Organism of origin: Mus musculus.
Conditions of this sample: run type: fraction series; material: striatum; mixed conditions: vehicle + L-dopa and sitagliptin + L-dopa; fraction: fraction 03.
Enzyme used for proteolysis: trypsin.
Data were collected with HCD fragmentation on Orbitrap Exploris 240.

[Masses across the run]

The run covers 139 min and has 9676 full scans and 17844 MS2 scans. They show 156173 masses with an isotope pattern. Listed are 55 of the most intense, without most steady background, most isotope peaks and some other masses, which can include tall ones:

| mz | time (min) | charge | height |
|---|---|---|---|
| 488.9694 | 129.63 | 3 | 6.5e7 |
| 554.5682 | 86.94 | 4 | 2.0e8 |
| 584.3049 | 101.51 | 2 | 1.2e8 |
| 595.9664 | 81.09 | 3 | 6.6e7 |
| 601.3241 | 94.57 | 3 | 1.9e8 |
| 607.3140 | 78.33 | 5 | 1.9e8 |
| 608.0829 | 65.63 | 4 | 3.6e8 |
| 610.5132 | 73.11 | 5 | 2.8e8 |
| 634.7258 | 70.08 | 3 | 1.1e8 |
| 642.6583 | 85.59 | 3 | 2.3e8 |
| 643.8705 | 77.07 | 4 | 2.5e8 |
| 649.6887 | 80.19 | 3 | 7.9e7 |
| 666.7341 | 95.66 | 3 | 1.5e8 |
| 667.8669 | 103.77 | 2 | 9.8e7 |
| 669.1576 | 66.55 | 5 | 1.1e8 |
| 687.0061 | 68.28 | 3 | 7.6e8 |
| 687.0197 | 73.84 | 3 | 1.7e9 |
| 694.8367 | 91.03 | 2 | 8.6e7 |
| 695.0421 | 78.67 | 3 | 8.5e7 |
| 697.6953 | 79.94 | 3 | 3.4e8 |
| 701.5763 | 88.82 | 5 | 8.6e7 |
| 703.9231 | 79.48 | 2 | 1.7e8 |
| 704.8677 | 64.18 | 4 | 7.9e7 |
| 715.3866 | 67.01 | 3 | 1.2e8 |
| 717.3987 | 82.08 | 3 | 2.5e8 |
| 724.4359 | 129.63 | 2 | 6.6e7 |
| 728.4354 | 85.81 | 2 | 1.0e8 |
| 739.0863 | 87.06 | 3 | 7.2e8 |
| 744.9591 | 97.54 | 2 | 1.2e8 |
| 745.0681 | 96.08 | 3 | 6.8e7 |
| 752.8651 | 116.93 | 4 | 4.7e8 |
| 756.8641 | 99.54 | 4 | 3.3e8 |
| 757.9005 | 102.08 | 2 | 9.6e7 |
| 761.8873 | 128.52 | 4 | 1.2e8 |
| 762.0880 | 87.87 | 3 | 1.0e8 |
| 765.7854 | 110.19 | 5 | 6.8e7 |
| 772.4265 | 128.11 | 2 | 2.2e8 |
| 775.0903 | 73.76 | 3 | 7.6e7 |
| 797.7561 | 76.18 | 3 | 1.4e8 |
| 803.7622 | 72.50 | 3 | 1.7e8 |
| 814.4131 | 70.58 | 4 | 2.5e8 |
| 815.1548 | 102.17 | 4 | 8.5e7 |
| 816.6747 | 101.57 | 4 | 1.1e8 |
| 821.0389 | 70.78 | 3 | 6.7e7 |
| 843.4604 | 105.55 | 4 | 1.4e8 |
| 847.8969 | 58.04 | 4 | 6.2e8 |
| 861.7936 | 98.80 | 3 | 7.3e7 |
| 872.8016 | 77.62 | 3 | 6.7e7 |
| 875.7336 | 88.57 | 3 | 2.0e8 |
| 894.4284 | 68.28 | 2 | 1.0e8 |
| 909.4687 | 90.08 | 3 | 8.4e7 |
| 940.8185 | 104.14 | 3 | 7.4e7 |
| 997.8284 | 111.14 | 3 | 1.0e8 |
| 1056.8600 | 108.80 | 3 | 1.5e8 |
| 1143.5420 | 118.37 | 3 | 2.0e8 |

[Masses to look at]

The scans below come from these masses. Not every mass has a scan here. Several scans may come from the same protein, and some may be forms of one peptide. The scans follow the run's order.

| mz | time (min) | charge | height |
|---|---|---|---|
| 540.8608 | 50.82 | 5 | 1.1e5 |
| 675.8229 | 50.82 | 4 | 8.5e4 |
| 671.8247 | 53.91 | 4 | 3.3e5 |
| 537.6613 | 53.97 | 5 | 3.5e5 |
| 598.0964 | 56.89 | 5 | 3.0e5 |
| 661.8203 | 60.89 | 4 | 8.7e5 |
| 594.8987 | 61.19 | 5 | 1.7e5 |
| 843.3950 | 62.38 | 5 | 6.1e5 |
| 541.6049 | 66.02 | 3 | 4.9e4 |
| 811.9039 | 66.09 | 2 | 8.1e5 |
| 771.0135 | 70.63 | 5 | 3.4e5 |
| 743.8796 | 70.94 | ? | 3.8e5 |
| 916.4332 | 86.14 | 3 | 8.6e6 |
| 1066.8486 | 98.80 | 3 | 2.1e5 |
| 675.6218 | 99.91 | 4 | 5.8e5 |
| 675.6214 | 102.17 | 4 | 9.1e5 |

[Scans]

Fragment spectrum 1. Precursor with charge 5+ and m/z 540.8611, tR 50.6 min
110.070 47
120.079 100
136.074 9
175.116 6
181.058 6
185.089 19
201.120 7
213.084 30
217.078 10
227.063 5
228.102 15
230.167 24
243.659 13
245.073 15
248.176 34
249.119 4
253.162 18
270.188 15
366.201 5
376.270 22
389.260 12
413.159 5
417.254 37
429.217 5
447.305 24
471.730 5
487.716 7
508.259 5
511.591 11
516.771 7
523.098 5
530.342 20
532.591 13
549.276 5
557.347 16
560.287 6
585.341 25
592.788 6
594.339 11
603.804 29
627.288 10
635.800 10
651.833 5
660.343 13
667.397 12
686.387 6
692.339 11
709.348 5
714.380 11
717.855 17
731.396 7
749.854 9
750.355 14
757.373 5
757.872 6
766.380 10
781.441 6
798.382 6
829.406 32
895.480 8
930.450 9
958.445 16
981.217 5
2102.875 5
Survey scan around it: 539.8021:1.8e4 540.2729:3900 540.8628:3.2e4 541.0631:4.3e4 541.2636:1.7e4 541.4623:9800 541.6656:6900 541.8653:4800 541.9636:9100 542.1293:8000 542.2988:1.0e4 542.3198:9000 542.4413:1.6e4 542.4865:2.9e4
Rank 1: LRFPAEDEFPDLSSHNNHM[Oxidation]AK[TMT6plex]
Confidence: 0.99
Protein: Creatine kinase B-type (Ckb, Q04447)
Fragment assignments: 110.070 -> Imm-H, 120.079 -> Imm-F, 185.089 -> int PD-CO, 201.120 -> int LS, 213.084 -> int PD, 217.078 -> int ED-CO, 227.063 -> int ED-H2O, 230.167 -> intact tag, 245.073 -> int ED, 253.162 -> b2-NH3, 270.188 -> b2, 366.201 -> y4++, 376.270 -> y1, 389.260 -> a3, 413.159 -> int PAED, 417.254 -> b3, 447.305 -> y2, 471.730 -> y6-NH3++, 530.342 -> y3-CH4SO, 532.591 -> y12+++, 557.347 -> a5, 585.341 -> b5, 594.339 -> y3, 603.804 -> y9-CH4SO++, 627.288 -> y9-NH3++, 635.800 -> y9++, 660.343 -> y10-CH4SO++, 667.397 -> y4-CH4SO, 686.387 -> a6, 692.339 -> y10++, 714.380 -> b6, 717.855 -> y11-CH4SO++, 731.396 -> y4, 749.854 -> y11++, 750.355 -> b13-H2O++, 766.380 -> y12-CH4SO++, 781.441 -> y5-CH4SO, 798.382 -> y12++, 829.406 -> b7, 895.480 -> y6-CH4SO, 930.450 -> a8, 958.445 -> b8

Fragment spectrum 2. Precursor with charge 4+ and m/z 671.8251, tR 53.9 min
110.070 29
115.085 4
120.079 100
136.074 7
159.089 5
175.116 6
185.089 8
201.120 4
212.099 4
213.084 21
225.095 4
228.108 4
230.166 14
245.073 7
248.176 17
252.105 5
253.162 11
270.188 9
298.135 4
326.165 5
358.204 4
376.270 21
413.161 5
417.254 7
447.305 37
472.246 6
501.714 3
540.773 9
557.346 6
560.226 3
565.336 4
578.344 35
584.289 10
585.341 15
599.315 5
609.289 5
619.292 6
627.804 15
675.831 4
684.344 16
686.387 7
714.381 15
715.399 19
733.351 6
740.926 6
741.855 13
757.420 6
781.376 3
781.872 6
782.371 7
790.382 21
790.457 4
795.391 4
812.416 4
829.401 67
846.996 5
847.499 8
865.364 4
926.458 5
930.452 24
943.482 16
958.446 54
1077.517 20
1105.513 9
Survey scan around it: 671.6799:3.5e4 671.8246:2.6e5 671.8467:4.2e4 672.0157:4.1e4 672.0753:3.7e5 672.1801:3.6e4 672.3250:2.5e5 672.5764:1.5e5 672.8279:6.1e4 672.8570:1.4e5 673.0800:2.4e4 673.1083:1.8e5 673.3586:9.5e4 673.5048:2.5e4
Relative to scan 1, the neutral mass is about 16.00 Da lighter. Shared peaks include scan 1's b2, b3, b5, b6, b7, b8, y1 and y2. Moved by the same mass, divided by the ion's charge: scan 1's y3 to 578.344, y4 to 715.399, y4++ to 358.204, y9++ to 627.804, y10++ to 684.344.
Rank 1: LRFPAEDEFPDLSSHNNHMAK[TMT6plex]
Confidence: 0.99
Protein: Creatine kinase B-type (Ckb, Q04447)
Fragment assignments: 110.070 -> Imm-H, 120.079 -> Imm-F, 185.089 -> int PD-CO, 201.120 -> int LS, 213.084 -> int PD, 225.095 -> int SH, 230.166 -> intact tag, 245.073 -> int ED, 252.105 -> int HN, 253.162 -> b2-NH3, 270.188 -> b2, 298.135 -> int PAE, 326.165 -> int PDL, 358.204 -> y4++, 376.270 -> y1, 413.161 -> int PAED, 417.254 -> b3, 447.305 -> y2, 472.246 -> y6++, 540.773 -> y7++, 557.346 -> a5, 578.344 -> y3, 584.289 -> y8++, 585.341 -> b5, 627.804 -> y9++, 675.831 -> y10-NH3++, 684.344 -> y10++, 686.387 -> a6, 714.381 -> b6, 715.399 -> y4, 733.351 -> y11-NH3++, 741.855 -> y11++, 781.376 -> y12-H2O++, 781.872 -> y12-NH3++, 782.371 -> y12-NH3++ 13C, 790.382 -> y12++, 812.416 -> y5-NH3, 829.401 -> b7, 926.458 -> y6-NH3, 930.452 -> a8, 943.482 -> y6, 958.446 -> b8, 1077.517 -> a9, 1105.513 -> b9

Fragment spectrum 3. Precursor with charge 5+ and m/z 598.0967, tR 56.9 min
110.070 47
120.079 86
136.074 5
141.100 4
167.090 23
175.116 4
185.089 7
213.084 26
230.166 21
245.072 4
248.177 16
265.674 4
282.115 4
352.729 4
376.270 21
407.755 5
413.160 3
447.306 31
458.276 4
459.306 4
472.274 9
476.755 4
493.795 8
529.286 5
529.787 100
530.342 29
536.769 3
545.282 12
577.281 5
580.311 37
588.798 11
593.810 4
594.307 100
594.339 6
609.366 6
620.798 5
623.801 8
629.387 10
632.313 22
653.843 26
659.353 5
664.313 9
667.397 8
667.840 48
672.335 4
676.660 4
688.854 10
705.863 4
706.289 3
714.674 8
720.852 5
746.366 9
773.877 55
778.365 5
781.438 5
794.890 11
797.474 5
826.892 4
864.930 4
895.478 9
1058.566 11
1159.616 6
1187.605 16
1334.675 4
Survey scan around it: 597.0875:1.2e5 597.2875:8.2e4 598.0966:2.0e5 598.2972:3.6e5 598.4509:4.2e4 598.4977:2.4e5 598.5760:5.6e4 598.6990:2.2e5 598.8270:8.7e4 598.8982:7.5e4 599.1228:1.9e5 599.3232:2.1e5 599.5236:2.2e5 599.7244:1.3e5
Rank 1: [TMT6plex]-LRFPAEDEFPDLSSH[Carbamidomethyl]NNHM[Oxidation]AK[TMT6plex]
Confidence: 0.45
Alternative assignments: [TMT6plex]-LRFPAEDEFPDLSSHNNH[Carbamidomethyl]M[Oxidation]AK[TMT6plex] - 0.45
The fragments leave the site open.
Protein: Creatine kinase B-type (Ckb, Q04447)
Fragment assignments, taking the likeliest candidate: 110.070 -> Imm-H, 120.079 -> Imm-F, 185.089 -> int PD-CO, 213.084 -> int PD, 230.166 -> intact tag, 245.072 -> int ED, 282.115 -> int SH[Carbamidomethyl], 376.270 -> y1, 407.755 -> b5++, 413.160 -> int PAED, 447.306 -> y2, 472.274 -> b6++, 529.787 -> b7++, 530.342 -> y3-CH4SO, 545.282 -> y7-CH4SO++, 577.281 -> y7++, 588.798 -> y8-CH4SO++, 594.307 -> b8++, 594.339 -> y3, 620.798 -> y8++, 629.387 -> b3-NH3, 632.313 -> y9-CH4SO++, 664.313 -> y9++, 667.397 -> y4-CH4SO, 667.840 -> b9++, 676.660 -> b15+++, 688.854 -> y10-CH4SO++, 714.674 -> b16+++, 720.852 -> y10++, 746.366 -> y11-CH4SO++, 773.877 -> b11++, 778.365 -> y11++, 781.438 -> y5-CH4SO, 794.890 -> y12-CH4SO++, 797.474 -> b5-NH3, 826.892 -> y12++, 864.930 -> b13-H2O++, 895.478 -> y6-CH4SO, 1058.566 -> b7, 1159.616 -> a8, 1187.605 -> b8, 1334.675 -> b9

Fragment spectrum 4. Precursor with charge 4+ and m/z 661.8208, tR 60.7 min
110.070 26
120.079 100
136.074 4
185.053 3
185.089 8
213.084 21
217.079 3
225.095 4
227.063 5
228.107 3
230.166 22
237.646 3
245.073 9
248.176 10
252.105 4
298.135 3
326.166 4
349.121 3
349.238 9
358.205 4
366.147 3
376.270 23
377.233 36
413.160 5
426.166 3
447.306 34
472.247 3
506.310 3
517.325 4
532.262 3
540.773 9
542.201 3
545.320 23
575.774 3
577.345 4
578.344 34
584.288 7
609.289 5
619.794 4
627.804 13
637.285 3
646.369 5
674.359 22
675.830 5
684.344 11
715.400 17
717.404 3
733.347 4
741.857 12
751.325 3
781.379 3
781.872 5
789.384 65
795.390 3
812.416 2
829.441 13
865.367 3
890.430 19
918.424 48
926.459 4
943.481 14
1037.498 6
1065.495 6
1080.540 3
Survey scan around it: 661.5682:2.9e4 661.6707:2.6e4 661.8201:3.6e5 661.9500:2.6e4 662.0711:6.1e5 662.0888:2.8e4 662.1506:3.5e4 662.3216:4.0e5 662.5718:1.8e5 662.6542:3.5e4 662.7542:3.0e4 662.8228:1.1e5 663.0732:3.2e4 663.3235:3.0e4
Against scan 2, the neutral mass is about 40.02 Da lighter. Recurring here: scan 2's y4++, y6, y6++, y7++, y8++, y9++, y10++ and y11++. Moved by the same mass: scan 2's b3 to 377.233 (b1 here), b5 to 545.320 (b3 here), b6 to 674.359 (b4 here), b7 to 789.384 (b5 here), b8 to 918.424 (b6 here).
Rank 1: [TMT6plex]-FPAEDEFPDLSSHNNHMAK[TMT6plex]
Confidence: 0.99
Protein: Creatine kinase B-type (Ckb, Q04447)
Fragment assignments: 110.070 -> Imm-H, 120.079 -> Imm-F, 185.089 -> int PD-CO, 213.084 -> int PD, 217.079 -> int ED-CO, 225.095 -> int SH, 227.063 -> int ED-H2O, 230.166 -> intact tag, 245.073 -> int ED, 252.105 -> int HN, 298.135 -> int PAE, 326.166 -> int PDL, 349.238 -> a1, 358.205 -> y4++, 366.147 -> int HNN, 376.270 -> y1, 377.233 -> b1, 413.160 -> int PAED, 426.166 -> int SSHN, 447.306 -> y2, 472.247 -> y6++, 517.325 -> a3, 532.262 -> y7-NH3++, 540.773 -> y7++, 542.201 -> int PAEDE, 545.320 -> b3, 575.774 -> y8-NH3++, 578.344 -> y3, 584.288 -> y8++, 627.804 -> y9++, 637.285 -> int PDLSSH, 646.369 -> a4, 674.359 -> b4, 675.830 -> y10-NH3++, 684.344 -> y10++, 715.400 -> y4, 733.347 -> y11-NH3++, 741.857 -> y11++, 781.379 -> y12-H2O++, 781.872 -> y12-NH3++, 789.384 -> b5, 812.416 -> y5-NH3, 829.441 -> y5, 890.430 -> a6, 918.424 -> b6, 926.459 -> y6-NH3, 943.481 -> y6, 1037.498 -> a7, 1065.495 -> b7, 1080.540 -> y7

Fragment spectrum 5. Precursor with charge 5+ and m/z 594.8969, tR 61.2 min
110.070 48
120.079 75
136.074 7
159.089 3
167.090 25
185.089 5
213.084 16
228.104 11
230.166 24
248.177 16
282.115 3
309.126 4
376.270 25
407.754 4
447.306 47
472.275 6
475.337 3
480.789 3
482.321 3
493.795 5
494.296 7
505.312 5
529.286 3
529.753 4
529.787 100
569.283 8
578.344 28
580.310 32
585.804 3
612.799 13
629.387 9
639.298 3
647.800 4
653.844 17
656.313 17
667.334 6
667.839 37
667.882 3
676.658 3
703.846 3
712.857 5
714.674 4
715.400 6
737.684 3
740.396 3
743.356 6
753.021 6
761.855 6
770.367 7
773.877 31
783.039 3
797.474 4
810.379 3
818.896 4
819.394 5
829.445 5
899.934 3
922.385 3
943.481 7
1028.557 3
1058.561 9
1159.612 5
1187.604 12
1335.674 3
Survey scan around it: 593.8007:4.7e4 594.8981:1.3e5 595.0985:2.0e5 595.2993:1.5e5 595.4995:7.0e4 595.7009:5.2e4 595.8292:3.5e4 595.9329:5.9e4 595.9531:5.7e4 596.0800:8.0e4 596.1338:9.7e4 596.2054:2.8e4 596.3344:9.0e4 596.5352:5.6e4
Against scan 2, the neutral mass is about 286.18 Da heavier. The peaks in common include that scan's y1, y2, y3, y4 and y6.
Rank 1: [TMT6plex]-LRFPAEDEFPDLSSH[Carbamidomethyl]NNHMAK[TMT6plex]
Confidence: 0.90
Protein: Creatine kinase B-type (Ckb, Q04447)
Fragment assignments: 110.070 -> Imm-H, 120.079 -> Imm-F, 185.089 -> int PD-CO, 213.084 -> int PD, 230.166 -> intact tag, 282.115 -> int SH[Carbamidomethyl], 309.126 -> int H[Carbamidomethyl]N, 376.270 -> y1, 407.754 -> b5++, 447.306 -> y2, 472.275 -> b6++, 482.321 -> b2-NH3, 529.787 -> b7++, 569.283 -> y7++, 578.344 -> y3, 612.799 -> y8++, 629.387 -> b3-NH3, 647.800 -> y9-NH3++, 656.313 -> y9++, 667.839 -> b9++, 676.658 -> b15+++, 703.846 -> y10-H2O++, 712.857 -> y10++, 714.674 -> b16+++, 715.400 -> y4, 761.855 -> y11-NH3++, 770.367 -> y11++, 773.877 -> b11++, 797.474 -> b5-NH3, 810.379 -> y12-NH3++, 818.896 -> y12++, 819.394 -> y12++ 13C, 829.445 -> y5, 943.481 -> y6, 1058.561 -> b7, 1159.612 -> a8, 1187.604 -> b8

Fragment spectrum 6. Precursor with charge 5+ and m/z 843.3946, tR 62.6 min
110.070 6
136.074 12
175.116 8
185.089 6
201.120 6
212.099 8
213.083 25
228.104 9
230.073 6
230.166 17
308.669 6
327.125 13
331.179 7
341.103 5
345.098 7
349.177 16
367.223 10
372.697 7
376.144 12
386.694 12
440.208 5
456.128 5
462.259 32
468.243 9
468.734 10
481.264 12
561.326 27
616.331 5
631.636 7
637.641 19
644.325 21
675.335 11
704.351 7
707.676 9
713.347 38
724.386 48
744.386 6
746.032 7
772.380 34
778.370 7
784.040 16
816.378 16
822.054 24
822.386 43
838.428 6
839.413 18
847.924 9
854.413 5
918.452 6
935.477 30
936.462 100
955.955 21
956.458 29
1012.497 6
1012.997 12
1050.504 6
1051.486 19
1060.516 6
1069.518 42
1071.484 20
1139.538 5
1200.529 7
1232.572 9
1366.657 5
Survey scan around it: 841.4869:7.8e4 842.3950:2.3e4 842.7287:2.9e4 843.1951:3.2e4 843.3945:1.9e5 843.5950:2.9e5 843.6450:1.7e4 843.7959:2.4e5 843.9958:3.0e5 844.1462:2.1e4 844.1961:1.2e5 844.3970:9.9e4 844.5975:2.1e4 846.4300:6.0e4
Rank 1: [TMT6plex]-HGGYQPSDEHK[TMT6plex]TDLNPDNLQGGDDLDPN[Deamidated]YVLSSR
Confidence: 0.90
Protein: Creatine kinase B-type (Ckb, Q04447)
Fragment assignments: 110.070 -> Imm-H, 136.074 -> Imm-Y, 175.116 -> y1, 185.089 -> int PS, 201.120 -> int LS, 212.099 -> int NP, 213.083 -> int PD, 230.073 -> int DN, 230.166 -> intact tag, 327.125 -> int NPD, 345.098 -> int GGDD, 349.177 -> y3, 367.223 -> b1, 376.144 -> int PN[Deamidated]Y, 386.694 -> b5++, 440.208 -> int DLNP, 462.259 -> y4, 468.734 -> y8++, 481.264 -> b3, 561.326 -> y5, 616.331 -> a4, 637.641 -> b13+++, 644.325 -> b4, 675.335 -> b14+++, 713.347 -> b15+++, 724.386 -> y6, 744.386 -> a5, 772.380 -> b5, 784.040 -> b17+++, 822.054 -> b18+++, 822.386 -> y7-NH3, 839.413 -> y7, 847.924 -> b11++, 918.452 -> y8-H2O, 936.462 -> y8, 955.955 -> b13++, 956.458 -> b7, 1012.497 -> b14++, 1012.997 -> b14++ 13C, 1051.486 -> y9, 1060.516 -> b15-H2O++, 1069.518 -> b15++, 1071.484 -> b8, 1200.529 -> b9, 1232.572 -> b18++

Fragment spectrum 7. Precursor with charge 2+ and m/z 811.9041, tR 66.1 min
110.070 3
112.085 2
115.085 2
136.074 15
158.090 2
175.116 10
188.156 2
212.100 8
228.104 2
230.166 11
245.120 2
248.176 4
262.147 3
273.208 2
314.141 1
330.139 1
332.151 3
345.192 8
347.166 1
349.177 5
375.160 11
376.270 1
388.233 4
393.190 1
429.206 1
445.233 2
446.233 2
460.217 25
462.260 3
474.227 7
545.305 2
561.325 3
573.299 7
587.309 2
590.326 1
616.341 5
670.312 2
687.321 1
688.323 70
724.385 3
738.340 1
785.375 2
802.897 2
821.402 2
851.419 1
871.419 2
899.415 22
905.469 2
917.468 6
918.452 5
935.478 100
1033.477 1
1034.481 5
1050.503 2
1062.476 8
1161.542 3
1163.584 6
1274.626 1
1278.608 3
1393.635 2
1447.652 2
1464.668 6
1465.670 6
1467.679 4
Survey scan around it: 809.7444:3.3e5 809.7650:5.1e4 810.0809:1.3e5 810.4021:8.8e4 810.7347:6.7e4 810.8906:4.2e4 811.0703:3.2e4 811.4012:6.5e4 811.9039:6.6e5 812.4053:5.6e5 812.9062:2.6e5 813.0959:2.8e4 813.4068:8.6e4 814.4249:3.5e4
Against scan 6, the neutral mass is about 2590.14 Da lighter. The peaks in common include scan 6's y1, y3, y4, y5 and y6.
Rank 1: [TMT6plex]-DDLDPNYVLSSR
Confidence: 0.99
Protein: Creatine kinase B-type (Ckb, Q04447) (or a close relative)
Fragment assignments: 112.085 -> Imm-R-NH3, 136.074 -> Imm-Y, 158.090 -> y1-NH3, 175.116 -> y1, 212.100 -> int PN, 230.166 -> intact tag, 245.120 -> y2-NH3, 262.147 -> y2, 332.151 -> y3-NH3, 345.192 -> b1, 349.177 -> y3, 375.160 -> int PNY, 445.233 -> y4-NH3, 460.217 -> b2, 462.260 -> y4, 474.227 -> int PNYV, 545.305 -> a3, 561.325 -> y5, 573.299 -> b3, 587.309 -> int PNYVL, 670.312 -> b4-H2O, 688.323 -> b4, 724.385 -> y6, 785.375 -> b5, 802.897 -> prec-H2O++, 821.402 -> y7-NH3, 871.419 -> a6, 899.415 -> b6, 917.468 -> y8-H2O, 918.452 -> y8-NH3, 935.478 -> y8, 1033.477 -> y9-NH3, 1034.481 -> a7, 1050.503 -> y9, 1062.476 -> b7, 1161.542 -> b8, 1163.584 -> y10, 1274.626 -> b9, 1278.608 -> y11

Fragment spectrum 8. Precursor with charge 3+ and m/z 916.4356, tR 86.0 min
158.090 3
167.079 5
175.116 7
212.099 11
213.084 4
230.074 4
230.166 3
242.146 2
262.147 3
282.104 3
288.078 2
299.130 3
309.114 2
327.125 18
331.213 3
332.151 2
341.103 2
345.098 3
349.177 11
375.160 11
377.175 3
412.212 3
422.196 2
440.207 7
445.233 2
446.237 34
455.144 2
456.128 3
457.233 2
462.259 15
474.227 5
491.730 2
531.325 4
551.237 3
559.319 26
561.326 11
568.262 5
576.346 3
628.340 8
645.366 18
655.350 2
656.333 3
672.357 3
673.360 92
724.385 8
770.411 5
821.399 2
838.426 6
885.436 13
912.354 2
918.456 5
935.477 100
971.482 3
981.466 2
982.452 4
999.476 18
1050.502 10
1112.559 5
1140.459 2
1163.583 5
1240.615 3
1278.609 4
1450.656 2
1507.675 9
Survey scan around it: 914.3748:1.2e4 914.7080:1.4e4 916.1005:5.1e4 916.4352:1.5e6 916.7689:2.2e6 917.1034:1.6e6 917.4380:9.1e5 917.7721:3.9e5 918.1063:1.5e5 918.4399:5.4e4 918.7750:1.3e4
Against scan 7, the neutral mass is about 1124.49 Da heavier. Recurring here: that scan's y3, y4, y5, y6, y8, y9, y10 and y11.
Rank 1: [TMT6plex]-TDLNPDNLQGGDDLDPNYVLSSR
Confidence: 0.99
Protein: Creatine kinase B-type (Ckb, Q04447)
Fragment assignments: 158.090 -> y1-NH3, 175.116 -> y1, 212.099 -> int NP, 213.084 -> int PD, 230.074 -> int DN, 230.166 -> intact tag, 242.146 -> int LQ, 262.147 -> y2, 288.078 -> int GDD, 327.125 -> int NPD, 331.213 -> b1, 332.151 -> y3-NH3, 345.098 -> int GGDD, 349.177 -> y3, 375.160 -> int PNY, 377.175 -> int NYV, 440.207 -> int DLNP, 445.233 -> y4-NH3, 446.237 -> b2, 462.259 -> y4, 474.227 -> int PNYV, 531.325 -> a3, 559.319 -> b3, 561.326 -> y5, 568.262 -> int PDNLQ, 645.366 -> a4, 655.350 -> b4-H2O, 656.333 -> b4-NH3, 673.360 -> b4, 724.385 -> y6, 770.411 -> b5, 821.399 -> y7-NH3, 838.426 -> y7, 885.436 -> b6, 918.456 -> y8-NH3, 935.477 -> y8, 971.482 -> a7, 981.466 -> b7-H2O, 982.452 -> b7-NH3, 999.476 -> b7, 1050.502 -> y9, 1112.559 -> b8, 1163.583 -> y10, 1240.615 -> b9, 1278.609 -> y11, 1450.656 -> y13, 1507.675 -> y14

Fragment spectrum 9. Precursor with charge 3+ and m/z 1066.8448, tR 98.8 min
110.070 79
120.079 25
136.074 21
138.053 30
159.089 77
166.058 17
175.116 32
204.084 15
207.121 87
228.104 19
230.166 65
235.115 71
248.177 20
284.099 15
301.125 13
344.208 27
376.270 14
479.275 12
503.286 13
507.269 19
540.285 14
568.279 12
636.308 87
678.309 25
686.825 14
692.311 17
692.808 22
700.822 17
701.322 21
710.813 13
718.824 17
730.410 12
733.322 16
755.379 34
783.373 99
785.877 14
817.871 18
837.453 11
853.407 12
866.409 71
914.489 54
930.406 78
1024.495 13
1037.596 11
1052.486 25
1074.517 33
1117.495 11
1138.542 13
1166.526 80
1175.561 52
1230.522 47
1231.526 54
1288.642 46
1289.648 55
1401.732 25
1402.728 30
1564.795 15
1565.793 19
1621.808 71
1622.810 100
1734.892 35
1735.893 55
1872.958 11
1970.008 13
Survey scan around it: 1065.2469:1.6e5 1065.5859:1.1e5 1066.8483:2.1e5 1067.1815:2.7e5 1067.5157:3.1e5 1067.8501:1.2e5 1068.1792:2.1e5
Rank 1: [TMT6plex]-NYEFM[Oxidation]WNPHLGYILTC[Carbamidomethyl]PSNLGTGLR
Confidence: 0.99
Protein: Creatine kinase B-type (Ckb, Q04447)
Fragment assignments: 110.070 -> Imm-H, 120.079 -> Imm-F, 136.074 -> Imm-Y, 159.089 -> Imm-W, 175.116 -> y1, 207.121 -> int PH-CO, 230.166 -> intact tag, 235.115 -> int PH, 301.125 -> int WN, 344.208 -> b1, 479.275 -> a2, 503.286 -> y5, 507.269 -> b2, 568.279 -> int PHLGY, 636.308 -> b3, 730.410 -> y7, 755.379 -> a4, 783.373 -> b4, 817.871 -> b11++, 866.409 -> b5-CH4SO, 914.489 -> y9, 930.406 -> b5, 1052.486 -> b6-CH4SO, 1074.517 -> y10, 1166.526 -> b7-CH4SO, 1175.561 -> y11, 1230.522 -> b7, 1231.526 -> b7 13C, 1288.642 -> y12, 1289.648 -> y12 13C, 1401.732 -> y13, 1402.728 -> y13 13C, 1564.795 -> y14, 1565.793 -> y14 13C, 1621.808 -> y15, 1622.810 -> y15 13C, 1734.892 -> y16, 1735.893 -> y16 13C

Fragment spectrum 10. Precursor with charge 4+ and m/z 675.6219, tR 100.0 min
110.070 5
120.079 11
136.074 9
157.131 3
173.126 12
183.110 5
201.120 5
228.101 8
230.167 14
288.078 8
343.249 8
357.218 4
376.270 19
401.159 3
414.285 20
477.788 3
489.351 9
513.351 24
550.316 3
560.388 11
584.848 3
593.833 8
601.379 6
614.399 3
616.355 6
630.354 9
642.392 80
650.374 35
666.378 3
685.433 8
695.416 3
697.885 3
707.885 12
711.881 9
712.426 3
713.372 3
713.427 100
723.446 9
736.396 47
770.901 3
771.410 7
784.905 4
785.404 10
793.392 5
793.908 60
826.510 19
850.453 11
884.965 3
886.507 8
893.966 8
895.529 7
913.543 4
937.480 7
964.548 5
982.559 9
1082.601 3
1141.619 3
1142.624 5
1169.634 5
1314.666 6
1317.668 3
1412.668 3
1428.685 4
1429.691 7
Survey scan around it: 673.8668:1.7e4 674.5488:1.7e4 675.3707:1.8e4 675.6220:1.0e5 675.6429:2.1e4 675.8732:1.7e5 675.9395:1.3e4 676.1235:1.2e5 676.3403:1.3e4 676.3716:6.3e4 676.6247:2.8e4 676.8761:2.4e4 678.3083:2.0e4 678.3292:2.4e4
Rank 1: [TMT6plex]-LAVEALSSLDGDLSGRYYALK[TMT6plex]
Confidence: 0.99
Protein: Creatine kinase B-type (Ckb, Q04447)
Fragment assignments: 136.074 -> Imm-Y, 173.126 -> int LS-CO, 183.110 -> int LS-H2O, 201.120 -> int LS, 230.167 -> intact tag, 288.078 -> int DGD, 343.249 -> b1, 376.270 -> y1, 401.159 -> int LDGD, 414.285 -> b2, 489.351 -> y2, 513.351 -> b3, 550.316 -> y7++, 560.388 -> y3, 593.833 -> y8++, 614.399 -> a4, 642.392 -> b4, 650.374 -> y9++, 685.433 -> a5, 695.416 -> b5-H2O, 707.885 -> y10++, 713.427 -> b5, 723.446 -> y4, 736.396 -> y11++, 784.905 -> y12-H2O++, 793.908 -> y12++, 826.510 -> b6, 850.453 -> y13++, 884.965 -> y14-H2O++, 886.507 -> y5, 893.966 -> y14++, 895.529 -> b7-H2O, 913.543 -> b7, 937.480 -> y15++, 982.559 -> b8-H2O, 1082.601 -> y7-NH3, 1169.634 -> y8-NH3

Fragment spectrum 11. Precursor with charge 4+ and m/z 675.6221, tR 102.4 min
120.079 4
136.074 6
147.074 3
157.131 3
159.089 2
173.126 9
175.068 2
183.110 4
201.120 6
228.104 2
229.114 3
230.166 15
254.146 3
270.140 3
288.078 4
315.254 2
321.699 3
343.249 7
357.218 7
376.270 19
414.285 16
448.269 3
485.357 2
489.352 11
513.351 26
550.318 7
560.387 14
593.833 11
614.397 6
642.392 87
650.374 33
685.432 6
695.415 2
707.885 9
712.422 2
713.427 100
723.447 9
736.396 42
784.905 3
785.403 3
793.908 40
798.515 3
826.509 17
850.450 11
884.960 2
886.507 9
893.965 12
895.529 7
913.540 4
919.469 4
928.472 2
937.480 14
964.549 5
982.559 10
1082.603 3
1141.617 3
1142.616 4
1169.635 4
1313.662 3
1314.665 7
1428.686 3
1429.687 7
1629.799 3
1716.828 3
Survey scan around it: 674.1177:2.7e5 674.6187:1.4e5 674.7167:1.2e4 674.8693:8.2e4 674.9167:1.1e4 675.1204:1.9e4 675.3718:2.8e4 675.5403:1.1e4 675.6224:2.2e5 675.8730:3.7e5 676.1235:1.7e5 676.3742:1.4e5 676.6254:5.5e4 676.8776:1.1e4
The same precursor as scan 10, but 2 min later. Recurring here: that scan's y8++, y9++, y10++, y11++, y12++, y13++, y14++ and y15++.
Rank 1: [TMT6plex]-LAVEALSSLDGDLSGRYYALK[TMT6plex]
Confidence: 0.99
Protein: Creatine kinase B-type (Ckb, Q04447)
Fragment assignments: 136.074 -> Imm-Y, 147.074 -> int SS-CO, 173.126 -> int LS-CO, 175.068 -> int SS, 183.110 -> int LS-H2O, 201.120 -> int LS, 229.114 -> int VE, 230.166 -> intact tag, 288.078 -> int DGD, 315.254 -> a1, 343.249 -> b1, 376.270 -> y1, 414.285 -> b2, 485.357 -> a3, 489.352 -> y2, 513.351 -> b3, 550.318 -> y7++, 560.387 -> y3, 593.833 -> y8++, 614.397 -> a4, 642.392 -> b4, 650.374 -> y9++, 685.432 -> a5, 695.415 -> b5-H2O, 707.885 -> y10++, 713.427 -> b5, 723.447 -> y4, 736.396 -> y11++, 784.905 -> y12-H2O++, 785.403 -> y12-NH3++, 793.908 -> y12++, 798.515 -> a6, 826.509 -> b6, 850.450 -> y13++, 884.960 -> y14-H2O++, 886.507 -> y5, 893.965 -> y14++, 895.529 -> b7-H2O, 913.540 -> b7, 928.472 -> y15-H2O++, 937.480 -> y15++, 982.559 -> b8-H2O, 1082.603 -> y7-NH3, 1169.635 -> y8-NH3

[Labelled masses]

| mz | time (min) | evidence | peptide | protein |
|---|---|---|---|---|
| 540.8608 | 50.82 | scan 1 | LRFPAEDEFPDLSSHNNHM[Oxidation]AK[TMT6plex] | Ckb |
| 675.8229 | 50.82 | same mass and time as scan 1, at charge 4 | LRFPAEDEFPDLSSHNNHM[Oxidation]AK[TMT6plex] | Ckb |
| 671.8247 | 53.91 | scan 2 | LRFPAEDEFPDLSSHNNHMAK[TMT6plex] | Ckb |
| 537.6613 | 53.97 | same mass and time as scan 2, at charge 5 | LRFPAEDEFPDLSSHNNHMAK[TMT6plex] | Ckb |
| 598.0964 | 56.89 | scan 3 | [TMT6plex]-LRFPAEDEFPDLSSH[Carbamidomethyl]NNHM[Oxidation]AK[TMT6plex] (site uncertain) | Ckb |
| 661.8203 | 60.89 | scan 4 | [TMT6plex]-FPAEDEFPDLSSHNNHMAK[TMT6plex] | Ckb |
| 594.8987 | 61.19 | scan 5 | [TMT6plex]-LRFPAEDEFPDLSSH[Carbamidomethyl]NNHMAK[TMT6plex] | Ckb |
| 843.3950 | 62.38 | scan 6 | [TMT6plex]-HGGYQPSDEHK[TMT6plex]TDLNPDNLQGGDDLDPN[Deamidated]YVLSSR | Ckb |
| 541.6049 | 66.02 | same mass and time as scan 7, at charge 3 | [TMT6plex]-DDLDPNYVLSSR | Ckb (or a close relative) |
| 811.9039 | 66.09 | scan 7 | [TMT6plex]-DDLDPNYVLSSR | Ckb (or a close relative) |
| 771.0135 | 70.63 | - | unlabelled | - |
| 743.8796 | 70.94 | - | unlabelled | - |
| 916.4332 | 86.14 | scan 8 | [TMT6plex]-TDLNPDNLQGGDDLDPNYVLSSR | Ckb |
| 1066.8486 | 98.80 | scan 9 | [TMT6plex]-NYEFM[Oxidation]WNPHLGYILTC[Carbamidomethyl]PSNLGTGLR | Ckb |
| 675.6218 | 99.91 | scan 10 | [TMT6plex]-LAVEALSSLDGDLSGRYYALK[TMT6plex] | Ckb |
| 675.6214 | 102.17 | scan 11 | [TMT6plex]-LAVEALSSLDGDLSGRYYALK[TMT6plex] | Ckb |

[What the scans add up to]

- Scans 1, 2, 3, 4, 5, 6, 7, 8, 9, 10 and 11: 7 peptides of Creatine kinase B-type (Ckb, Q04447). These scans cover residues 12-32, 97-130, 157-177 and 268-292 of its 381 residues. 1 of the peptides could also come from a close relative.